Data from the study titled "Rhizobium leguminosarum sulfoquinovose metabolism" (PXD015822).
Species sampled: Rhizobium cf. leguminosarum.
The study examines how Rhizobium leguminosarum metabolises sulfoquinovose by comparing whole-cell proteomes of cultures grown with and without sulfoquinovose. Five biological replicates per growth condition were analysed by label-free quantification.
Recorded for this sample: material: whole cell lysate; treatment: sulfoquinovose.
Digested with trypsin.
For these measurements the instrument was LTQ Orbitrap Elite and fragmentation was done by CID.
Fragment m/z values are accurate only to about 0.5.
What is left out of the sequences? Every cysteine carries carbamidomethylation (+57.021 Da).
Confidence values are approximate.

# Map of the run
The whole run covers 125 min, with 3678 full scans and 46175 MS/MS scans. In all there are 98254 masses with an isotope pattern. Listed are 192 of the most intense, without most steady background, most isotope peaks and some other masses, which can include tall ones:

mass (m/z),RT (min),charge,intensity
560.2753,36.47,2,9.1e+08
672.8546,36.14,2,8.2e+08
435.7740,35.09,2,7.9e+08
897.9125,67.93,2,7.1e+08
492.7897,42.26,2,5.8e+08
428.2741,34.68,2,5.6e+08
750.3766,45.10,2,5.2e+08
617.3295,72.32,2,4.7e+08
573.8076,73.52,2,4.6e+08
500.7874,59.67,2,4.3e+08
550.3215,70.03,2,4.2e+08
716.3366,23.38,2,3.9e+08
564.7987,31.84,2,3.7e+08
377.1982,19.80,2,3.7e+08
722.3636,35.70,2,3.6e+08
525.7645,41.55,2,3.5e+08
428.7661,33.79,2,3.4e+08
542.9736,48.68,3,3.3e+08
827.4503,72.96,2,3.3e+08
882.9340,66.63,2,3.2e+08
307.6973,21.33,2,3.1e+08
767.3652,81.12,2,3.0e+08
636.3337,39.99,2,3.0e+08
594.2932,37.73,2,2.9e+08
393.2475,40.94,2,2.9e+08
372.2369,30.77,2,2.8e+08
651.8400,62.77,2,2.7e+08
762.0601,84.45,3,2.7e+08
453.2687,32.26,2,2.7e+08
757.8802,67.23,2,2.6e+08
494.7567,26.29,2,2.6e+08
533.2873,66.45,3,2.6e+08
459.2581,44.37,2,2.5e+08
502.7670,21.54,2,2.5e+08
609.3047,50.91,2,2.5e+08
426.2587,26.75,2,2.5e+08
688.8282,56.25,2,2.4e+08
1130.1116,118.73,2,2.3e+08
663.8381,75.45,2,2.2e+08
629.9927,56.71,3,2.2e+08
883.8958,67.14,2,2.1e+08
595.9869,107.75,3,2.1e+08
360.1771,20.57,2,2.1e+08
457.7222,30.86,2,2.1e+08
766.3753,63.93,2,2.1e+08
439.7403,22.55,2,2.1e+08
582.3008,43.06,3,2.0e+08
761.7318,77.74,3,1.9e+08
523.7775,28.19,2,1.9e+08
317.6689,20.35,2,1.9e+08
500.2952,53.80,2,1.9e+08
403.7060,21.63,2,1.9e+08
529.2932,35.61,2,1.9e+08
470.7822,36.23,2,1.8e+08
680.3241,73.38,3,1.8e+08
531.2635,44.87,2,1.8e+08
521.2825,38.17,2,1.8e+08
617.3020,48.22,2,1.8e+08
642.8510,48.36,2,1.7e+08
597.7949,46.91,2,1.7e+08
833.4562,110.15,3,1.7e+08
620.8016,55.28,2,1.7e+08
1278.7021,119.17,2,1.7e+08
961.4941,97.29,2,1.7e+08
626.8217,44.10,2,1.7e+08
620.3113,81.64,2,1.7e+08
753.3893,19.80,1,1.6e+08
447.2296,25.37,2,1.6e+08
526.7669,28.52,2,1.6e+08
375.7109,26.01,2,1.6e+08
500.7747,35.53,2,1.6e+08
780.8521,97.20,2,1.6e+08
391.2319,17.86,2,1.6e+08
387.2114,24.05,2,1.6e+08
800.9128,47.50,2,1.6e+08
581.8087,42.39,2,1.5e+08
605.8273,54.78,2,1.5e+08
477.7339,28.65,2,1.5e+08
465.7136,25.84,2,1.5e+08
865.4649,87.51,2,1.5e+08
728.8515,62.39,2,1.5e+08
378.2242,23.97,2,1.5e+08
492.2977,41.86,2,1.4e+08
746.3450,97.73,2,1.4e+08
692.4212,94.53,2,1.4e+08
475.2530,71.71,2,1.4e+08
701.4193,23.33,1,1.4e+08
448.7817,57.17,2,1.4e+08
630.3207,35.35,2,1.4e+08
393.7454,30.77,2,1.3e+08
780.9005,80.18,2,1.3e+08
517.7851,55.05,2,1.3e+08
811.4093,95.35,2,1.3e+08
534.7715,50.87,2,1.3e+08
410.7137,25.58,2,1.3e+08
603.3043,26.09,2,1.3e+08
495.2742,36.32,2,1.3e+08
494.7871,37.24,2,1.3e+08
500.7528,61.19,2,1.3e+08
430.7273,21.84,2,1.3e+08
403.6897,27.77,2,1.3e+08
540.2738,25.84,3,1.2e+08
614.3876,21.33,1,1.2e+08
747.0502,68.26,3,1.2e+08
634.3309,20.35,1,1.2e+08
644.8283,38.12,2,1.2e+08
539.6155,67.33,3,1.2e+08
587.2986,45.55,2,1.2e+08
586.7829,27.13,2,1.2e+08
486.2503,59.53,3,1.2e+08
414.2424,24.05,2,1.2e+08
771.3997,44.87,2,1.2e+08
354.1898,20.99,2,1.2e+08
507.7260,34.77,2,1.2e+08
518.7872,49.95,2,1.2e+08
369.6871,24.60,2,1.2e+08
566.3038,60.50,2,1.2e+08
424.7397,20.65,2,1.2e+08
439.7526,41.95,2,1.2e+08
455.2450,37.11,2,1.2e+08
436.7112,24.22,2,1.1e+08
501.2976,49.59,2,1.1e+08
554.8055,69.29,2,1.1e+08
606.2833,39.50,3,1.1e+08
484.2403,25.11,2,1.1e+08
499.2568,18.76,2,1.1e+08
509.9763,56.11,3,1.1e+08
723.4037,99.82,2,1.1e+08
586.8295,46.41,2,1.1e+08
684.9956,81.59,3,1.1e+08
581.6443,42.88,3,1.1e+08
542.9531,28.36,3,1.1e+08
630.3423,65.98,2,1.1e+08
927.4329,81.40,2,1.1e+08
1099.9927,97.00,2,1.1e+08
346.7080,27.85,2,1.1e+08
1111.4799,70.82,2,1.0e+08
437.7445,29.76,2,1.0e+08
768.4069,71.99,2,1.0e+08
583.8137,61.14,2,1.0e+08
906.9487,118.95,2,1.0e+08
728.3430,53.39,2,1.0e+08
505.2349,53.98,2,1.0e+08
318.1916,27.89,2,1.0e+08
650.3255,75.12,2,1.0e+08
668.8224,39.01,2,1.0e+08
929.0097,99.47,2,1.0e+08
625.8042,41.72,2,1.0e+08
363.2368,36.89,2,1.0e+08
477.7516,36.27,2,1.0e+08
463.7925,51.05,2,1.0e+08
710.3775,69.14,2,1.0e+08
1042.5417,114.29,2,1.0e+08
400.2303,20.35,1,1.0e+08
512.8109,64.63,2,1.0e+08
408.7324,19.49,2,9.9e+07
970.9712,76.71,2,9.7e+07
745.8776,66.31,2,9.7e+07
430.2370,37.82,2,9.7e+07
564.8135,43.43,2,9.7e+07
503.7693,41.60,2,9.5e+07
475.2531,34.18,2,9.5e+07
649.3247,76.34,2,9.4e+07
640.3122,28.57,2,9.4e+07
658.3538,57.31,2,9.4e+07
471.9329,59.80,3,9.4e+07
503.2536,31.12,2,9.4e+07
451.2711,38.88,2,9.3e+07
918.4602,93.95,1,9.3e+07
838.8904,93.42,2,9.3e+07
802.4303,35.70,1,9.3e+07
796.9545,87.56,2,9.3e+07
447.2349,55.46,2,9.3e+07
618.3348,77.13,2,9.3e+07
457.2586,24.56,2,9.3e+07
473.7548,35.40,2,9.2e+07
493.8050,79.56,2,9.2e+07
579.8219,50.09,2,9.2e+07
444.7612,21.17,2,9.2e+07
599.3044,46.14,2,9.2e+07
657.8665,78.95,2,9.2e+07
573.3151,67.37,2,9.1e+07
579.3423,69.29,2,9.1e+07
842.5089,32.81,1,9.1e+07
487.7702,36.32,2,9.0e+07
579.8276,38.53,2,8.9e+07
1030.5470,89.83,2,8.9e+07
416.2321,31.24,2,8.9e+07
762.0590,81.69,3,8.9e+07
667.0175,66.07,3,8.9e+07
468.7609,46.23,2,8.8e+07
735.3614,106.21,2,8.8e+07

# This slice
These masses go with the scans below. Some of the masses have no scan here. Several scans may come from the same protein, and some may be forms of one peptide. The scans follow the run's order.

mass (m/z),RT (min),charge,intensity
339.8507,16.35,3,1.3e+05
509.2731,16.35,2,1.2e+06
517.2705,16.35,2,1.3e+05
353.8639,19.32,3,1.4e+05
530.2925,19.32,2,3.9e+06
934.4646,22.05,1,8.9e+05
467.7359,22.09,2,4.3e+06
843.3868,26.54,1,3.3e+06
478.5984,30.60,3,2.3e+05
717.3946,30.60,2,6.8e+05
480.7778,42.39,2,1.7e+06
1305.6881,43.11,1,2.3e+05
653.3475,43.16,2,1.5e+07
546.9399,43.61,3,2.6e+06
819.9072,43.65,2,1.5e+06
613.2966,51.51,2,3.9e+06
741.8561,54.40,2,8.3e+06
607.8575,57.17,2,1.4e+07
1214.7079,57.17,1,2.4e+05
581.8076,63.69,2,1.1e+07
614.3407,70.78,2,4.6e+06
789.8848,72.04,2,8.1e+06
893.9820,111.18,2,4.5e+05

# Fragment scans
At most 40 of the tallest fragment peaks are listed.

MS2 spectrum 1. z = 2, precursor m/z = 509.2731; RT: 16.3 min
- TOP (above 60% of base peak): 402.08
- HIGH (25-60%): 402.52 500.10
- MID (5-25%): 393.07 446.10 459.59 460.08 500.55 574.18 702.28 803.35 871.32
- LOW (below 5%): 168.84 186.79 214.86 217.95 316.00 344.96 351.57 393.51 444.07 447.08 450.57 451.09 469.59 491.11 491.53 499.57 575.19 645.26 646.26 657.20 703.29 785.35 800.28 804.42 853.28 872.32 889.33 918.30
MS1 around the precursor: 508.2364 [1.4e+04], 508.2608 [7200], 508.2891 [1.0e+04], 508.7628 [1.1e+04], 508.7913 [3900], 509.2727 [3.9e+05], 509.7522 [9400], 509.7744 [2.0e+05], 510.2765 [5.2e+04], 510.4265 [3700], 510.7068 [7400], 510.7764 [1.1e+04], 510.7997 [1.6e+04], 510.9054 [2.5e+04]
Hits: {"VDTGAKPMAK": "99%"}
From: Fructose-bisphosphate aldolase (HLI17_03965, A0A7Y2R1E2, Rhizobium laguerreae)
Explained peaks: 402.08 is y8²⁺; 500.10 is prec-H2O²⁺; 459.59 is y9²⁺; 393.07 is y8-H2O²⁺; 702.28 is y7; 803.35 is y8; 871.32 is b9; 446.10 is y4; 574.18 is y5; 804.42 is y8+i; 444.07 is b5; 645.26 is y6; 872.32 is b9+i; 450.57 is y9-H2O²⁺; 703.29 is y7+i; 214.86 is b2; 316.00 is b3; 351.57 is y7²⁺; 447.08 is y4+i; 575.19 is y5+i; 853.28 is b9-H2O; 800.28 is b8; 785.35 is y8-H2O

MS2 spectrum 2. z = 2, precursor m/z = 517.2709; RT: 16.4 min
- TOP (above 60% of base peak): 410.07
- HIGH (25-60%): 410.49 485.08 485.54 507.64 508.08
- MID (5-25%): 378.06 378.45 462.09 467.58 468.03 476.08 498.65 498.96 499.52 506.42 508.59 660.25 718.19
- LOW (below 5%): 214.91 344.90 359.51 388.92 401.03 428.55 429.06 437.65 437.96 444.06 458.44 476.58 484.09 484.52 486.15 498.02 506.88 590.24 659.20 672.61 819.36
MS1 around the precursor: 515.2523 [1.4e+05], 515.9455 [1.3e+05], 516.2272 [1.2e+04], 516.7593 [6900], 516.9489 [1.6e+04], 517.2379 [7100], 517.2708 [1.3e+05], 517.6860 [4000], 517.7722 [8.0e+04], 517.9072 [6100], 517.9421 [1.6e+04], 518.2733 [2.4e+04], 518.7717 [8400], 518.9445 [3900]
Relative to scan 1, the neutral mass is about 16.00 Da heavier. Recurring here: scan 1's b2. Moved by the same mass, divided by the ion's charge: that scan's y4 to 462.09, y5 to 590.24, y7 to 718.19, y8 to 819.36, y8²⁺ to 410.07.
Hits: {"VDTGAKPM[Oxidation]AK": "95%"}
From: Fructose-bisphosphate aldolase (HLI17_03965, A0A7Y2R1E2, Rhizobium laguerreae)
Explained peaks: 410.07 is y8²⁺; 508.08 is prec-H2O²⁺; 467.58 is y9²⁺; 462.09 is y4; 718.19 is y7; 214.91 is b2; 819.36 is y8; 590.24 is y5

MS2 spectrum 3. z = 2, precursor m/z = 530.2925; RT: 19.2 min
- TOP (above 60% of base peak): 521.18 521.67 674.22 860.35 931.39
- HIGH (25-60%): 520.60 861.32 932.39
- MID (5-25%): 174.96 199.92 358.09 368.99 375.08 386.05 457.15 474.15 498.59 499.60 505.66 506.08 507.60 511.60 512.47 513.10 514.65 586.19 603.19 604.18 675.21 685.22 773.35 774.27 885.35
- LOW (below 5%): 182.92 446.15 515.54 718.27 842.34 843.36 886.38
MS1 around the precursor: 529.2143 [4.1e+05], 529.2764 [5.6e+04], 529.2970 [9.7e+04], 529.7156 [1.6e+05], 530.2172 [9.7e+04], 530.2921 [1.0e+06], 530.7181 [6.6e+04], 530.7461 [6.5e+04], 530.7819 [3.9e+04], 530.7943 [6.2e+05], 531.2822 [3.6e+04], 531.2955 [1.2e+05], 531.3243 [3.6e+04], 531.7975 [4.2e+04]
Hits: {"KASVAEVAER": "99%"}
From: Fructose-bisphosphate aldolase (HLI17_03965, A0A7Y2R1E2, Rhizobium laguerreae)
Explained peaks: 521.67 is prec-H2O²⁺; 931.39 is y9; 860.35 is y8; 674.22 is y6; 932.39 is y9+i; 861.32 is y8+i; 603.19 is y5; 773.35 is y7; 675.21 is y6+i; 474.15 is y4; 885.35 is b9; 386.05 is b4; 586.19 is b6; 199.92 is b2; 375.08 is y3; 174.96 is y1; 604.18 is y5+i; 774.27 is y7+i; 685.22 is b7; 368.99 is b4-NH3; 182.92 is b2-NH3; 843.36 is y8-NH3; 886.38 is b9+i; 842.34 is y8-H2O

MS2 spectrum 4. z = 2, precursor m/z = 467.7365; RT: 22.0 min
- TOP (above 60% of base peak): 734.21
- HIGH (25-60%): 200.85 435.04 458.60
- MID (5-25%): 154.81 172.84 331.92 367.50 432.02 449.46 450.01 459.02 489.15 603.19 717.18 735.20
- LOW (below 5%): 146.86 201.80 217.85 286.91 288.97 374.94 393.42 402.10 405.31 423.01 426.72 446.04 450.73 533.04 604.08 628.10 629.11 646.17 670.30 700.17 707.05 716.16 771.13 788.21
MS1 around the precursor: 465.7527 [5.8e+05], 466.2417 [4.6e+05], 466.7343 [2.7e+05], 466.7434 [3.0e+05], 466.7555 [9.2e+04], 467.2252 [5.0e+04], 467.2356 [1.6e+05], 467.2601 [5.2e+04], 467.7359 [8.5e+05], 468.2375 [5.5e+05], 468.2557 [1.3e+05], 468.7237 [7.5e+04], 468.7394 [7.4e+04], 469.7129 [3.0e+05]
Hits: {"AEMNSLAAK": "99%"}
From: Fructose-bisphosphate aldolase (HLI17_03965, A0A7Y2R1E2, Rhizobium laguerreae)
Explained peaks: 734.21 is y7; 200.85 is b2; 458.60 is prec-H2O²⁺; 603.19 is y6; 735.20 is y7+i; 172.84 is a2; 367.50 is y7²⁺; 489.15 is y5; 432.02 is y8²⁺; 331.92 is b3; 288.97 is y3; 446.04 is b4; 217.85 is y2; 700.17 is b7-NH3; 788.21 is b8; 604.08 is y6+i; 402.10 is y4; 771.13 is b8-NH3; 146.86 is y1; 646.17 is b6; 533.04 is b5; 628.10 is b6-H2O

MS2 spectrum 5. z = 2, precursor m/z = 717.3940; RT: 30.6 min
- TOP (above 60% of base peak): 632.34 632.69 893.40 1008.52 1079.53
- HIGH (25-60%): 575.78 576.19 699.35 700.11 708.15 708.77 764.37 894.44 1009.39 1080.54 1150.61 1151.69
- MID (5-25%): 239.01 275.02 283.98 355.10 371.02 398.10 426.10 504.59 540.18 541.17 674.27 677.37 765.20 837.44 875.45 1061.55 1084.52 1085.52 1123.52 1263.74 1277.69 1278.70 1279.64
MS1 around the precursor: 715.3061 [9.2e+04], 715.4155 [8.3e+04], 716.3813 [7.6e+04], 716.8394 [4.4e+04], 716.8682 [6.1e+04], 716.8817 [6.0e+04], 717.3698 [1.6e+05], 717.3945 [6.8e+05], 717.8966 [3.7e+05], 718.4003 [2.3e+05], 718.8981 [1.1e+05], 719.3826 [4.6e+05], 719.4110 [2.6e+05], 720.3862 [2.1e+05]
Hits: {"GLLAADESTSTIKK": "99%"}
From: Fructose-bisphosphate aldolase (HLI17_03965, A0A7Y2R1E2, Rhizobium laguerreae)
Explained peaks: 1079.53 is y10; 1008.52 is y9; 632.34 is y12²⁺; 893.40 is y8; 708.15 is prec-H2O²⁺; 1150.61 is y11; 575.78 is y11²⁺; 1009.39 is y9+i; 576.19 is y5; 1080.54 is y10+i; 764.37 is y7; 1151.69 is y11+i; 894.44 is y8+i; 540.18 is y10²⁺; 355.10 is b4; 677.37 is y6; 1061.55 is y10-H2O; 398.10 is a5; 283.98 is b3; 504.59 is y9²⁺; 426.10 is b5; 1263.74 is y12; 765.20 is y7+i; 275.02 is y2; 875.45 is y8-H2O

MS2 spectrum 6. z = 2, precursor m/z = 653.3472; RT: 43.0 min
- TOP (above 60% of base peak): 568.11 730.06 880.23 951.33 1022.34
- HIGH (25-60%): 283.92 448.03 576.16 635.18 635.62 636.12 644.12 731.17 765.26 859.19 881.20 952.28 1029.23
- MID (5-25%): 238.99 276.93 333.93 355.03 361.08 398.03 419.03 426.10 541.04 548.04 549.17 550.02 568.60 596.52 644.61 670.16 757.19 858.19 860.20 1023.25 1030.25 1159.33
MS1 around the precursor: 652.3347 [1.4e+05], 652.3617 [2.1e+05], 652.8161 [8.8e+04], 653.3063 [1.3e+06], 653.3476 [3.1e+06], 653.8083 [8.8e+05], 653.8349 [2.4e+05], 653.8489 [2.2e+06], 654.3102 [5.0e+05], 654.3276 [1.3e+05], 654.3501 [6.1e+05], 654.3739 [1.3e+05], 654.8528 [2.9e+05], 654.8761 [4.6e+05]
Relative to scan 5, this peptide measures about 128.09 Da lighter. Shared peaks include that scan's b3, b4 and b5. Moved by the same mass: scan 5's y5 to 448.03 (y4 here), y6 to 549.17 (y5 here), y8 to 765.26 (y7 here), y9 to 880.23 (y8 here), y10 to 951.33 (y9 here).
Hits: {"GLLAADESTSTIK": "99%"}
From: Fructose-bisphosphate aldolase (HLI17_03965, A0A7Y2R1E2, Rhizobium laguerreae)
Explained peaks: 951.33 is y9; 880.23 is y8; 568.11 is y11²⁺; 1022.34 is y10; 952.28 is y9+i; 765.26 is y7; 881.20 is y8+i; 448.03 is y4; 644.12 is prec-H2O²⁺; 283.92 is b3; 1023.25 is y10+i; 426.10 is b5; 355.03 is b4; 398.03 is a5; 549.17 is y5; 541.04 is b6; 670.16 is b7; 361.08 is y3; 858.19 is b9; 1159.33 is b12; 757.19 is b8

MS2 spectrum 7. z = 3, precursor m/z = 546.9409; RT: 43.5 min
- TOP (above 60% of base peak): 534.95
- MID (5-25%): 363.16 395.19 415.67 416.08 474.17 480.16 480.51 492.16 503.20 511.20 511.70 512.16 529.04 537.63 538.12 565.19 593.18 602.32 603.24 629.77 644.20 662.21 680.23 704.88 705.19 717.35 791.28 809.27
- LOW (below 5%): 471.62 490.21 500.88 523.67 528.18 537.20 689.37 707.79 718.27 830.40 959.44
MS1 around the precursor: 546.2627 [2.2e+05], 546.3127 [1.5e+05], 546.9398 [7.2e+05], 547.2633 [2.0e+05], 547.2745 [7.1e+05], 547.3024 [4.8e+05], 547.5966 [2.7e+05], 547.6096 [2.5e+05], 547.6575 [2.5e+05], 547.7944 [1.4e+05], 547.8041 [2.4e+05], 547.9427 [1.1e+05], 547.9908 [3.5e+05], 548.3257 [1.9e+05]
Hits: {"RFDAINLESTETSR": "99%"}
From: Fructose-bisphosphate aldolase (HLI17_03965, A0A7Y2R1E2, Rhizobium laguerreae)
Explained peaks: 680.23 is y6; 480.16 is b8²⁺; 717.35 is b6; 492.16 is y4; 415.67 is b7²⁺; 809.27 is y7; 593.18 is y5; 662.21 is y6-H2O; 791.28 is y7-H2O; 474.17 is y4-H2O; 363.16 is y3; 490.21 is b4; 830.40 is b7; 523.67 is b9²⁺; 718.27 is b6+i; 959.44 is b8

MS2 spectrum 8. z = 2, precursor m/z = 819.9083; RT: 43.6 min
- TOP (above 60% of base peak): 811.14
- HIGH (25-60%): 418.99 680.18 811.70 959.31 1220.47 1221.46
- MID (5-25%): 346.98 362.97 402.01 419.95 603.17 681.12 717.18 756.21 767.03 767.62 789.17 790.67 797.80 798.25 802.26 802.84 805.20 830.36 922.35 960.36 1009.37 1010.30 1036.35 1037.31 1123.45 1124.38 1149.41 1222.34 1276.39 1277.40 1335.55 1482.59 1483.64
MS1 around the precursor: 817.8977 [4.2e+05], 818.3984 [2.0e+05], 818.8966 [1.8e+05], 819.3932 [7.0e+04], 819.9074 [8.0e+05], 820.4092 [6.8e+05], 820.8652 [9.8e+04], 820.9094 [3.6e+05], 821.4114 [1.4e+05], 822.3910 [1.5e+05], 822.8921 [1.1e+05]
The same neutral mass as scan 7, in a different charge state and at about the same time. The peaks in common include scan 7's b6, b7, b8, y3 and y6.
Hits: {"RFDAINLESTETSR": "99%"}
From: Fructose-bisphosphate aldolase (HLI17_03965, A0A7Y2R1E2, Rhizobium laguerreae)
Explained peaks: 811.14 is prec-H2O²⁺; 1220.47 is y11; 811.70 is prec-NH3²⁺; 418.99 is b3; 1221.46 is y11+i; 680.18 is y6; 959.31 is b8; 802.26 is a7; 1277.40 is b11+i; 1276.39 is b11; 960.36 is b8+i; 362.97 is y3; 1482.59 is y13; 402.01 is b3-NH3; 1335.55 is y12; 717.18 is b6; 830.36 is b7; 603.17 is b5; 419.95 is b3+i; 1036.35 is y9; 681.12 is y6+i; 1149.41 is y10; 1483.64 is y13+i; 922.35 is y8

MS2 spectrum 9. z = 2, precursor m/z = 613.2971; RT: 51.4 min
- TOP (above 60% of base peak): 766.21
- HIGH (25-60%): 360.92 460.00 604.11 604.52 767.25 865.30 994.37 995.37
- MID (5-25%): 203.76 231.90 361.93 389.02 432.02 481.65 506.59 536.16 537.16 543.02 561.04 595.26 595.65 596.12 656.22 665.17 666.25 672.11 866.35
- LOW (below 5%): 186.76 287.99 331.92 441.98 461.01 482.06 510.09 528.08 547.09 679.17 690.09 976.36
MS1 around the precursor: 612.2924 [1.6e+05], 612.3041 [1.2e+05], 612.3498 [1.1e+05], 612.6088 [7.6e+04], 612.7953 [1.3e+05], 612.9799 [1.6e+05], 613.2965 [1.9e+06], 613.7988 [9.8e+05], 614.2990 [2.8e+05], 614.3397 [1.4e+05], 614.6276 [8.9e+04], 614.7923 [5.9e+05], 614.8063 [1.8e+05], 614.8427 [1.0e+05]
Hits: {"CAEVTEFTLR": "99%"}
From: Fructose-bisphosphate aldolase (HLI17_03965, A0A7Y2R1E2, Rhizobium laguerreae)
Explained peaks: 766.21 is y6; 604.11 is prec-H2O²⁺; 360.92 is b3; 865.30 is y7; 994.37 is y8; 460.00 is b4; 767.25 is y6+i; 995.37 is y8+i; 665.17 is y5; 536.16 is y4; 231.90 is b2; 866.35 is y7+i; 389.02 is y3; 432.02 is a4; 203.76 is a2; 666.25 is y5+i; 537.16 is y4+i; 561.04 is b5; 543.02 is b5-H2O; 361.93 is b3+i; 672.11 is b6-H2O; 690.09 is b6; 461.01 is b4+i; 287.99 is y2; 441.98 is b4-H2O; 976.36 is y8-H2O

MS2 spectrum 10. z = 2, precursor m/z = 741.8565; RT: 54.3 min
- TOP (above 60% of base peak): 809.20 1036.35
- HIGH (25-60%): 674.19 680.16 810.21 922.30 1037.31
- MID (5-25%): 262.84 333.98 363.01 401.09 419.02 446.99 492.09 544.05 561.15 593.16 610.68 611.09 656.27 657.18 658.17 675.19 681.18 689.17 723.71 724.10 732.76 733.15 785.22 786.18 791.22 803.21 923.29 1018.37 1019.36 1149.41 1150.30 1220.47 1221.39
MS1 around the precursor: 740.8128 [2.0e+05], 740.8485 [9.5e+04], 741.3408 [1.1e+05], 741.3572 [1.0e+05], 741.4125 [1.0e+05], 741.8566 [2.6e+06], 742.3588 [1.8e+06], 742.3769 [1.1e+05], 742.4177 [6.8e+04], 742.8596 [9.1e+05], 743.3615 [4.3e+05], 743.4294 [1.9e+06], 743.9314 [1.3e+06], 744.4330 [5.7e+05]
Compared with scan 7, the neutral mass is about 156.10 Da lighter. Shared peaks include that scan's y3, y4, y5, y6 and y7. Shifted by that mass: that scan's b4 to 333.98 (b3 here), b6 to 561.15 (b5 here), b7 to 674.19 (b6 here), b8 to 803.21 (b7 here).
Hits: {"FDAINLESTETSR": "99%"}
From: Fructose-bisphosphate aldolase (HLI17_03965, A0A7Y2R1E2, Rhizobium laguerreae)
Explained peaks: 809.20 is y7; 1036.35 is y9; 680.16 is y6; 1037.31 is y9+i; 922.30 is y8; 674.19 is b6; 810.21 is y7+i; 544.05 is b5-NH3; 419.02 is a4; 333.98 is b3; 593.16 is y5; 262.84 is b2; 732.76 is prec-H2O²⁺; 681.18 is y6+i; 1149.41 is y10; 657.18 is b6-NH3; 492.09 is y4; 363.01 is y3; 923.29 is y8+i; 561.15 is b5; 803.21 is b7; 786.18 is b7-NH3; 446.99 is b4; 1220.47 is y11; 791.22 is y7-H2O; 658.17 is b6-NH3+i; 1150.30 is y10+i; 1221.39 is b11; 1018.37 is y9-H2O; 656.27 is b6-H2O; 610.68 is y11²⁺; 675.19 is b6+i; 785.22 is b7-H2O

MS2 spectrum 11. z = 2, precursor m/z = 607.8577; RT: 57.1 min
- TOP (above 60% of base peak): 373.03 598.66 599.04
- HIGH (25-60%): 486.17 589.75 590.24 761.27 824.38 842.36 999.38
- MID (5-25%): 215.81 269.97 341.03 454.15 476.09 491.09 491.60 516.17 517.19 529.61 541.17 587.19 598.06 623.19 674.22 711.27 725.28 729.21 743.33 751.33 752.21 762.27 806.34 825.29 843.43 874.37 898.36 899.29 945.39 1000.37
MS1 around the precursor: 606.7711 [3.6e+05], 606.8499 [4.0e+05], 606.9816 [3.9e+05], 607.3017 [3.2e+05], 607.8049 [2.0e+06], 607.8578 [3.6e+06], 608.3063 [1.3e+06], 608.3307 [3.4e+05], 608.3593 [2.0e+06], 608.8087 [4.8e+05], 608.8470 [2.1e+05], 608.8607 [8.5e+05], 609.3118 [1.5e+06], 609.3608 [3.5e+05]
Hits: {"GVIAISSTLPTR": "99%"}
From: Fructose-bisphosphate aldolase (HLI17_03965, A0A7Y2R1E2, Rhizobium laguerreae)
Explained peaks: 598.66 is prec-H2O²⁺; 373.03 is y3; 761.27 is y7; 486.17 is y4; 842.36 is b9; 824.38 is b9-H2O; 674.22 is y6; 454.15 is b5; 874.37 is y8; 711.27 is b8-H2O; 541.17 is b6; 587.19 is y5; 341.03 is b4; 729.21 is b8; 529.61 is y10²⁺; 762.27 is y7+i; 743.33 is y7-H2O; 825.29 is b9-H2O+i; 269.97 is b3; 945.39 is y9; 843.43 is b9+i

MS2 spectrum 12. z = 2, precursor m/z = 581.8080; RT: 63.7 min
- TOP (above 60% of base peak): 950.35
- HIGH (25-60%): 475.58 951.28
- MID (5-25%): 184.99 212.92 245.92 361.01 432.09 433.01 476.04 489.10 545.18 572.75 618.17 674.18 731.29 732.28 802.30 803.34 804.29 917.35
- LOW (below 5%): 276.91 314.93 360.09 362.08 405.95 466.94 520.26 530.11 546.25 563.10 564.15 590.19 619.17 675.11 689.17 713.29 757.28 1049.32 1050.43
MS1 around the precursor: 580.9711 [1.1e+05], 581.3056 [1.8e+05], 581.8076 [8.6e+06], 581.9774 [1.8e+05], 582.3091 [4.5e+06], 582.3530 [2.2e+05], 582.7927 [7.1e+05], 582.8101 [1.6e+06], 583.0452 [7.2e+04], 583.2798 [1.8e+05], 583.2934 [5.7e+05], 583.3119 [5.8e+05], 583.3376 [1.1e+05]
Hits: {"IVFEELADAR": "99%"}
From: Fructose-bisphosphate aldolase (HLI17_03965, A0A7Y2R1E2, Rhizobium laguerreae)
Explained peaks: 950.35 is y8; 475.58 is y8²⁺; 951.28 is y8+i; 803.34 is y7; 731.29 is b6; 432.09 is y4; 545.18 is y5; 361.01 is y3; 674.18 is y6; 212.92 is b2; 618.17 is b5; 802.30 is b7; 184.99 is a2; 245.92 is y2; 804.29 is y7+i; 572.75 is prec-H2O²⁺; 917.35 is b8; 489.10 is b4; 732.28 is b6+i; 433.01 is y4+i; 360.09 is b3; 675.11 is y6+i; 1049.32 is y9; 546.25 is y5+i; 1050.43 is y9+i; 362.08 is y3+i; 713.29 is b6-H2O; 590.19 is a5; 619.17 is b5+i

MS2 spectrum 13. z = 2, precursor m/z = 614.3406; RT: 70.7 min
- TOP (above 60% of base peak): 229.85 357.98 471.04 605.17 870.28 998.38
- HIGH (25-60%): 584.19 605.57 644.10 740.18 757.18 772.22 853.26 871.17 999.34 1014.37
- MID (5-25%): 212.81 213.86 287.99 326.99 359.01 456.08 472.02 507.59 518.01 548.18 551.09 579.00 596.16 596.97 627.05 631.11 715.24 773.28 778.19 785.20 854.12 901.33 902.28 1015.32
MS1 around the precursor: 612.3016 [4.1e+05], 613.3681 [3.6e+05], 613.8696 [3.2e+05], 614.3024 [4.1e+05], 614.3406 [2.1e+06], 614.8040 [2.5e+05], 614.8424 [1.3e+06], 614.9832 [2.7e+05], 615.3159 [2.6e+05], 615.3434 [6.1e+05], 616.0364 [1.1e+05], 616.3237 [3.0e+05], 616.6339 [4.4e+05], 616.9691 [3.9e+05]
Hits: {"VNLEGMILKPN": "99%"}
From: Fructose-bisphosphate aldolase (HLI17_03965, A0A7Y2R1E2, Rhizobium laguerreae)
Explained peaks: 998.38 is b9; 357.98 is y3; 870.28 is b8; 605.17 is prec-H2O²⁺; 229.85 is y2; 471.04 is y4; 772.22 is y7; 584.19 is y5; 853.26 is b8-NH3; 999.34 is b9+i; 740.18 is b7-NH3; 757.18 is b7; 1014.37 is y9; 871.17 is b8+i; 644.10 is b6; 901.33 is y8; 456.08 is b4; 773.28 is y7+i; 326.99 is b3; 854.12 is b8-NH3+i; 902.28 is y8+i; 627.05 is b6-NH3; 213.86 is b2; 715.24 is y6; 212.81 is y2-NH3; 507.59 is y9²⁺; 472.02 is y4+i; 359.01 is y3+i; 548.18 is b10²⁺; 1015.32 is y9+i

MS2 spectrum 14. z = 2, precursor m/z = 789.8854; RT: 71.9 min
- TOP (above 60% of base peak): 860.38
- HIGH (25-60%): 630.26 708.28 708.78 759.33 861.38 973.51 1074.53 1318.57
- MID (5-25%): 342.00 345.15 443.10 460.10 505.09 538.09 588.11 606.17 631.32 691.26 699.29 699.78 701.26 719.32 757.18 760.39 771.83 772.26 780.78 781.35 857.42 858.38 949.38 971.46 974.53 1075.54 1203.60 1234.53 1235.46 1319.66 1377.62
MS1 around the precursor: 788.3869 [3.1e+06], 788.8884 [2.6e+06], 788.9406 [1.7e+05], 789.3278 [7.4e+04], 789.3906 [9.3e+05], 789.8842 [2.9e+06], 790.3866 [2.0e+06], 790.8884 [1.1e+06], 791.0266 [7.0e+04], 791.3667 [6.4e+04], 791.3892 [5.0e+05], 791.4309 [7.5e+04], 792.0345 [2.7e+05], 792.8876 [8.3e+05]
Hits: {"YPDETITEGLDGLR": "99%"}
From: Fructose-bisphosphate aldolase (HLI17_03965, A0A7Y2R1E2, Rhizobium laguerreae)
Explained peaks: 860.38 is y8; 630.26 is y6; 708.28 is y13²⁺; 759.33 is y7; 973.51 is y9; 1074.53 is y10; 861.38 is y8+i; 1318.57 is y12; 1319.66 is y12+i; 345.15 is y3; 780.78 is prec-H2O²⁺; 1203.60 is y11; 719.32 is b6; 974.53 is y9+i; 1075.54 is y10+i; 691.26 is a6; 460.10 is y4; 1234.53 is b11; 701.26 is b6-H2O; 588.11 is b5-H2O; 505.09 is b4; 606.17 is b5; 443.10 is y4-NH3; 699.29 is y13-H2O²⁺; 631.32 is y6+i; 949.38 is b8; 760.39 is y7+i; 1235.46 is b11+i; 538.09 is y10²⁺

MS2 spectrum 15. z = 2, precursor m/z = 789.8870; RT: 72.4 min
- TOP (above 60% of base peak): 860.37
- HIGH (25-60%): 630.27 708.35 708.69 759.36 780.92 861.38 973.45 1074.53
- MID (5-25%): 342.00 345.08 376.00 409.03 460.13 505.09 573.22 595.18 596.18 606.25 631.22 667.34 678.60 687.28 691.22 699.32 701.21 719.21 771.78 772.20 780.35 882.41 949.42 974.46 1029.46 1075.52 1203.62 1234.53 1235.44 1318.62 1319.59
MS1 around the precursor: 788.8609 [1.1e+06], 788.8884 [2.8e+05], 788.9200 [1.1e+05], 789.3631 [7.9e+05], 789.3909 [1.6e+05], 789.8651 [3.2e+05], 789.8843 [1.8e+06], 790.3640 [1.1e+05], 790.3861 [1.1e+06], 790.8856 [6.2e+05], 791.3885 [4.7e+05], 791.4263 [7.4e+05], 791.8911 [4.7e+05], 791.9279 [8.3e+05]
The same precursor as scan 14. Shared peaks include that scan's y6, y7, y8, y9, y10, y11, y12 and y13²⁺.
Hits: {"YPDETITEGLDGLR": "99%"}
From: Fructose-bisphosphate aldolase (HLI17_03965, A0A7Y2R1E2, Rhizobium laguerreae)
Explained peaks: 860.37 is y8; 630.27 is y6; 1074.53 is y10; 708.35 is y13²⁺; 973.45 is y9; 861.38 is y8+i; 780.92 is prec-H2O²⁺; 759.36 is y7; 345.08 is y3; 1075.52 is y10+i; 1318.62 is y12; 1234.53 is b11; 1319.59 is y12+i; 719.21 is b6; 974.46 is y9+i; 505.09 is b4; 701.21 is b6-H2O; 1203.62 is y11; 691.22 is a6; 631.22 is y6+i; 949.42 is b8; 699.32 is y13-H2O²⁺; 606.25 is b5; 573.22 is y5; 1235.44 is b11+i; 460.13 is y4; 376.00 is b3

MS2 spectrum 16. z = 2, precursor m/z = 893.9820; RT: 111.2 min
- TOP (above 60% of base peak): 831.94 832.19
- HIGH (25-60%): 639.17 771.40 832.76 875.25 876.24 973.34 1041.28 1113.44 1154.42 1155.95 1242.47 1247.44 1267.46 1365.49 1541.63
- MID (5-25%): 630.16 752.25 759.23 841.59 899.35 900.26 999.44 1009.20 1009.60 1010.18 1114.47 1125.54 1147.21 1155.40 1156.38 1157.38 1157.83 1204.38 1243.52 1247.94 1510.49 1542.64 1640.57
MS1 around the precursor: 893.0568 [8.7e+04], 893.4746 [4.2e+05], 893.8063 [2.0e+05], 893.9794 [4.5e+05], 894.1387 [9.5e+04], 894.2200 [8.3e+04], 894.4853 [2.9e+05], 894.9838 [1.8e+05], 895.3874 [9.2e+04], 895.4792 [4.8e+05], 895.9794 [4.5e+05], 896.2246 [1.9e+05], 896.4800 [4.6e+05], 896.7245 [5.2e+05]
Hits: {"YISGVILFEETLFQK": "90%"}
From: Fructose-bisphosphate aldolase (HLI17_03965, A0A7Y2R1E2, Rhizobium laguerreae)
Explained peaks: 1041.28 is y8; 1267.46 is y10; 1154.42 is y9; 875.25 is b8-H2O; 1365.49 is b12; 1155.40 is y9+i; 1640.57 is b14; 1510.49 is y13

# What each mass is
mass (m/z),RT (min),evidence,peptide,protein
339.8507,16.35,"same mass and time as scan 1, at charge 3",VDTGAKPMAK,Fructose-bisphosphate aldolase (A0A7Y2R1E2)
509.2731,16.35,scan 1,VDTGAKPMAK,Fructose-bisphosphate aldolase (A0A7Y2R1E2)
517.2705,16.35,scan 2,VDTGAKPM[Oxidation]AK,Fructose-bisphosphate aldolase (A0A7Y2R1E2)
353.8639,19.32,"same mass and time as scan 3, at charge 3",KASVAEVAER,Fructose-bisphosphate aldolase (A0A7Y2R1E2)
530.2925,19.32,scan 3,KASVAEVAER,Fructose-bisphosphate aldolase (A0A7Y2R1E2)
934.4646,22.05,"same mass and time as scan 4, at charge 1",AEMNSLAAK,Fructose-bisphosphate aldolase (A0A7Y2R1E2)
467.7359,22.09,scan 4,AEMNSLAAK,Fructose-bisphosphate aldolase (A0A7Y2R1E2)
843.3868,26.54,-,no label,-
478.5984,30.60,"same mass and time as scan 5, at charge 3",GLLAADESTSTIKK,Fructose-bisphosphate aldolase (A0A7Y2R1E2)
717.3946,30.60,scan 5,GLLAADESTSTIKK,Fructose-bisphosphate aldolase (A0A7Y2R1E2)
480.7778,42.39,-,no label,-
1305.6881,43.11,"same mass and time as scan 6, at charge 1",GLLAADESTSTIK,Fructose-bisphosphate aldolase (A0A7Y2R1E2)
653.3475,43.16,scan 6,GLLAADESTSTIK,Fructose-bisphosphate aldolase (A0A7Y2R1E2)
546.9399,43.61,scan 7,RFDAINLESTETSR,Fructose-bisphosphate aldolase (A0A7Y2R1E2)
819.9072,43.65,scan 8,RFDAINLESTETSR,Fructose-bisphosphate aldolase (A0A7Y2R1E2)
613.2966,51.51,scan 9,CAEVTEFTLR,Fructose-bisphosphate aldolase (A0A7Y2R1E2)
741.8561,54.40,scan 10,FDAINLESTETSR,Fructose-bisphosphate aldolase (A0A7Y2R1E2)
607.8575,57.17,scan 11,GVIAISSTLPTR,Fructose-bisphosphate aldolase (A0A7Y2R1E2)
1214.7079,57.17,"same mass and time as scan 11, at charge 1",GVIAISSTLPTR,Fructose-bisphosphate aldolase (A0A7Y2R1E2)
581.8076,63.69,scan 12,IVFEELADAR,Fructose-bisphosphate aldolase (A0A7Y2R1E2)
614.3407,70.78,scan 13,VNLEGMILKPN,Fructose-bisphosphate aldolase (A0A7Y2R1E2)
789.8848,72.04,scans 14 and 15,YPDETITEGLDGLR,Fructose-bisphosphate aldolase (A0A7Y2R1E2)
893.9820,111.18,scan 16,YISGVILFEETLFQK,Fructose-bisphosphate aldolase (A0A7Y2R1E2)

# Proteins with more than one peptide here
- Scans 1, 2, 3, 4, 5, 6, 7, 8, 9, 10, 11, 12, 13, 14, 15 and 16: 13 peptides of Fructose-bisphosphate aldolase (HLI17_03965, A0A7Y2R1E2, Rhizobium laguerreae). These scans cover residues 18-45, 62-76, 98-121, 139-150, 194-224, 234-243 and 322-330 of its 341 residues.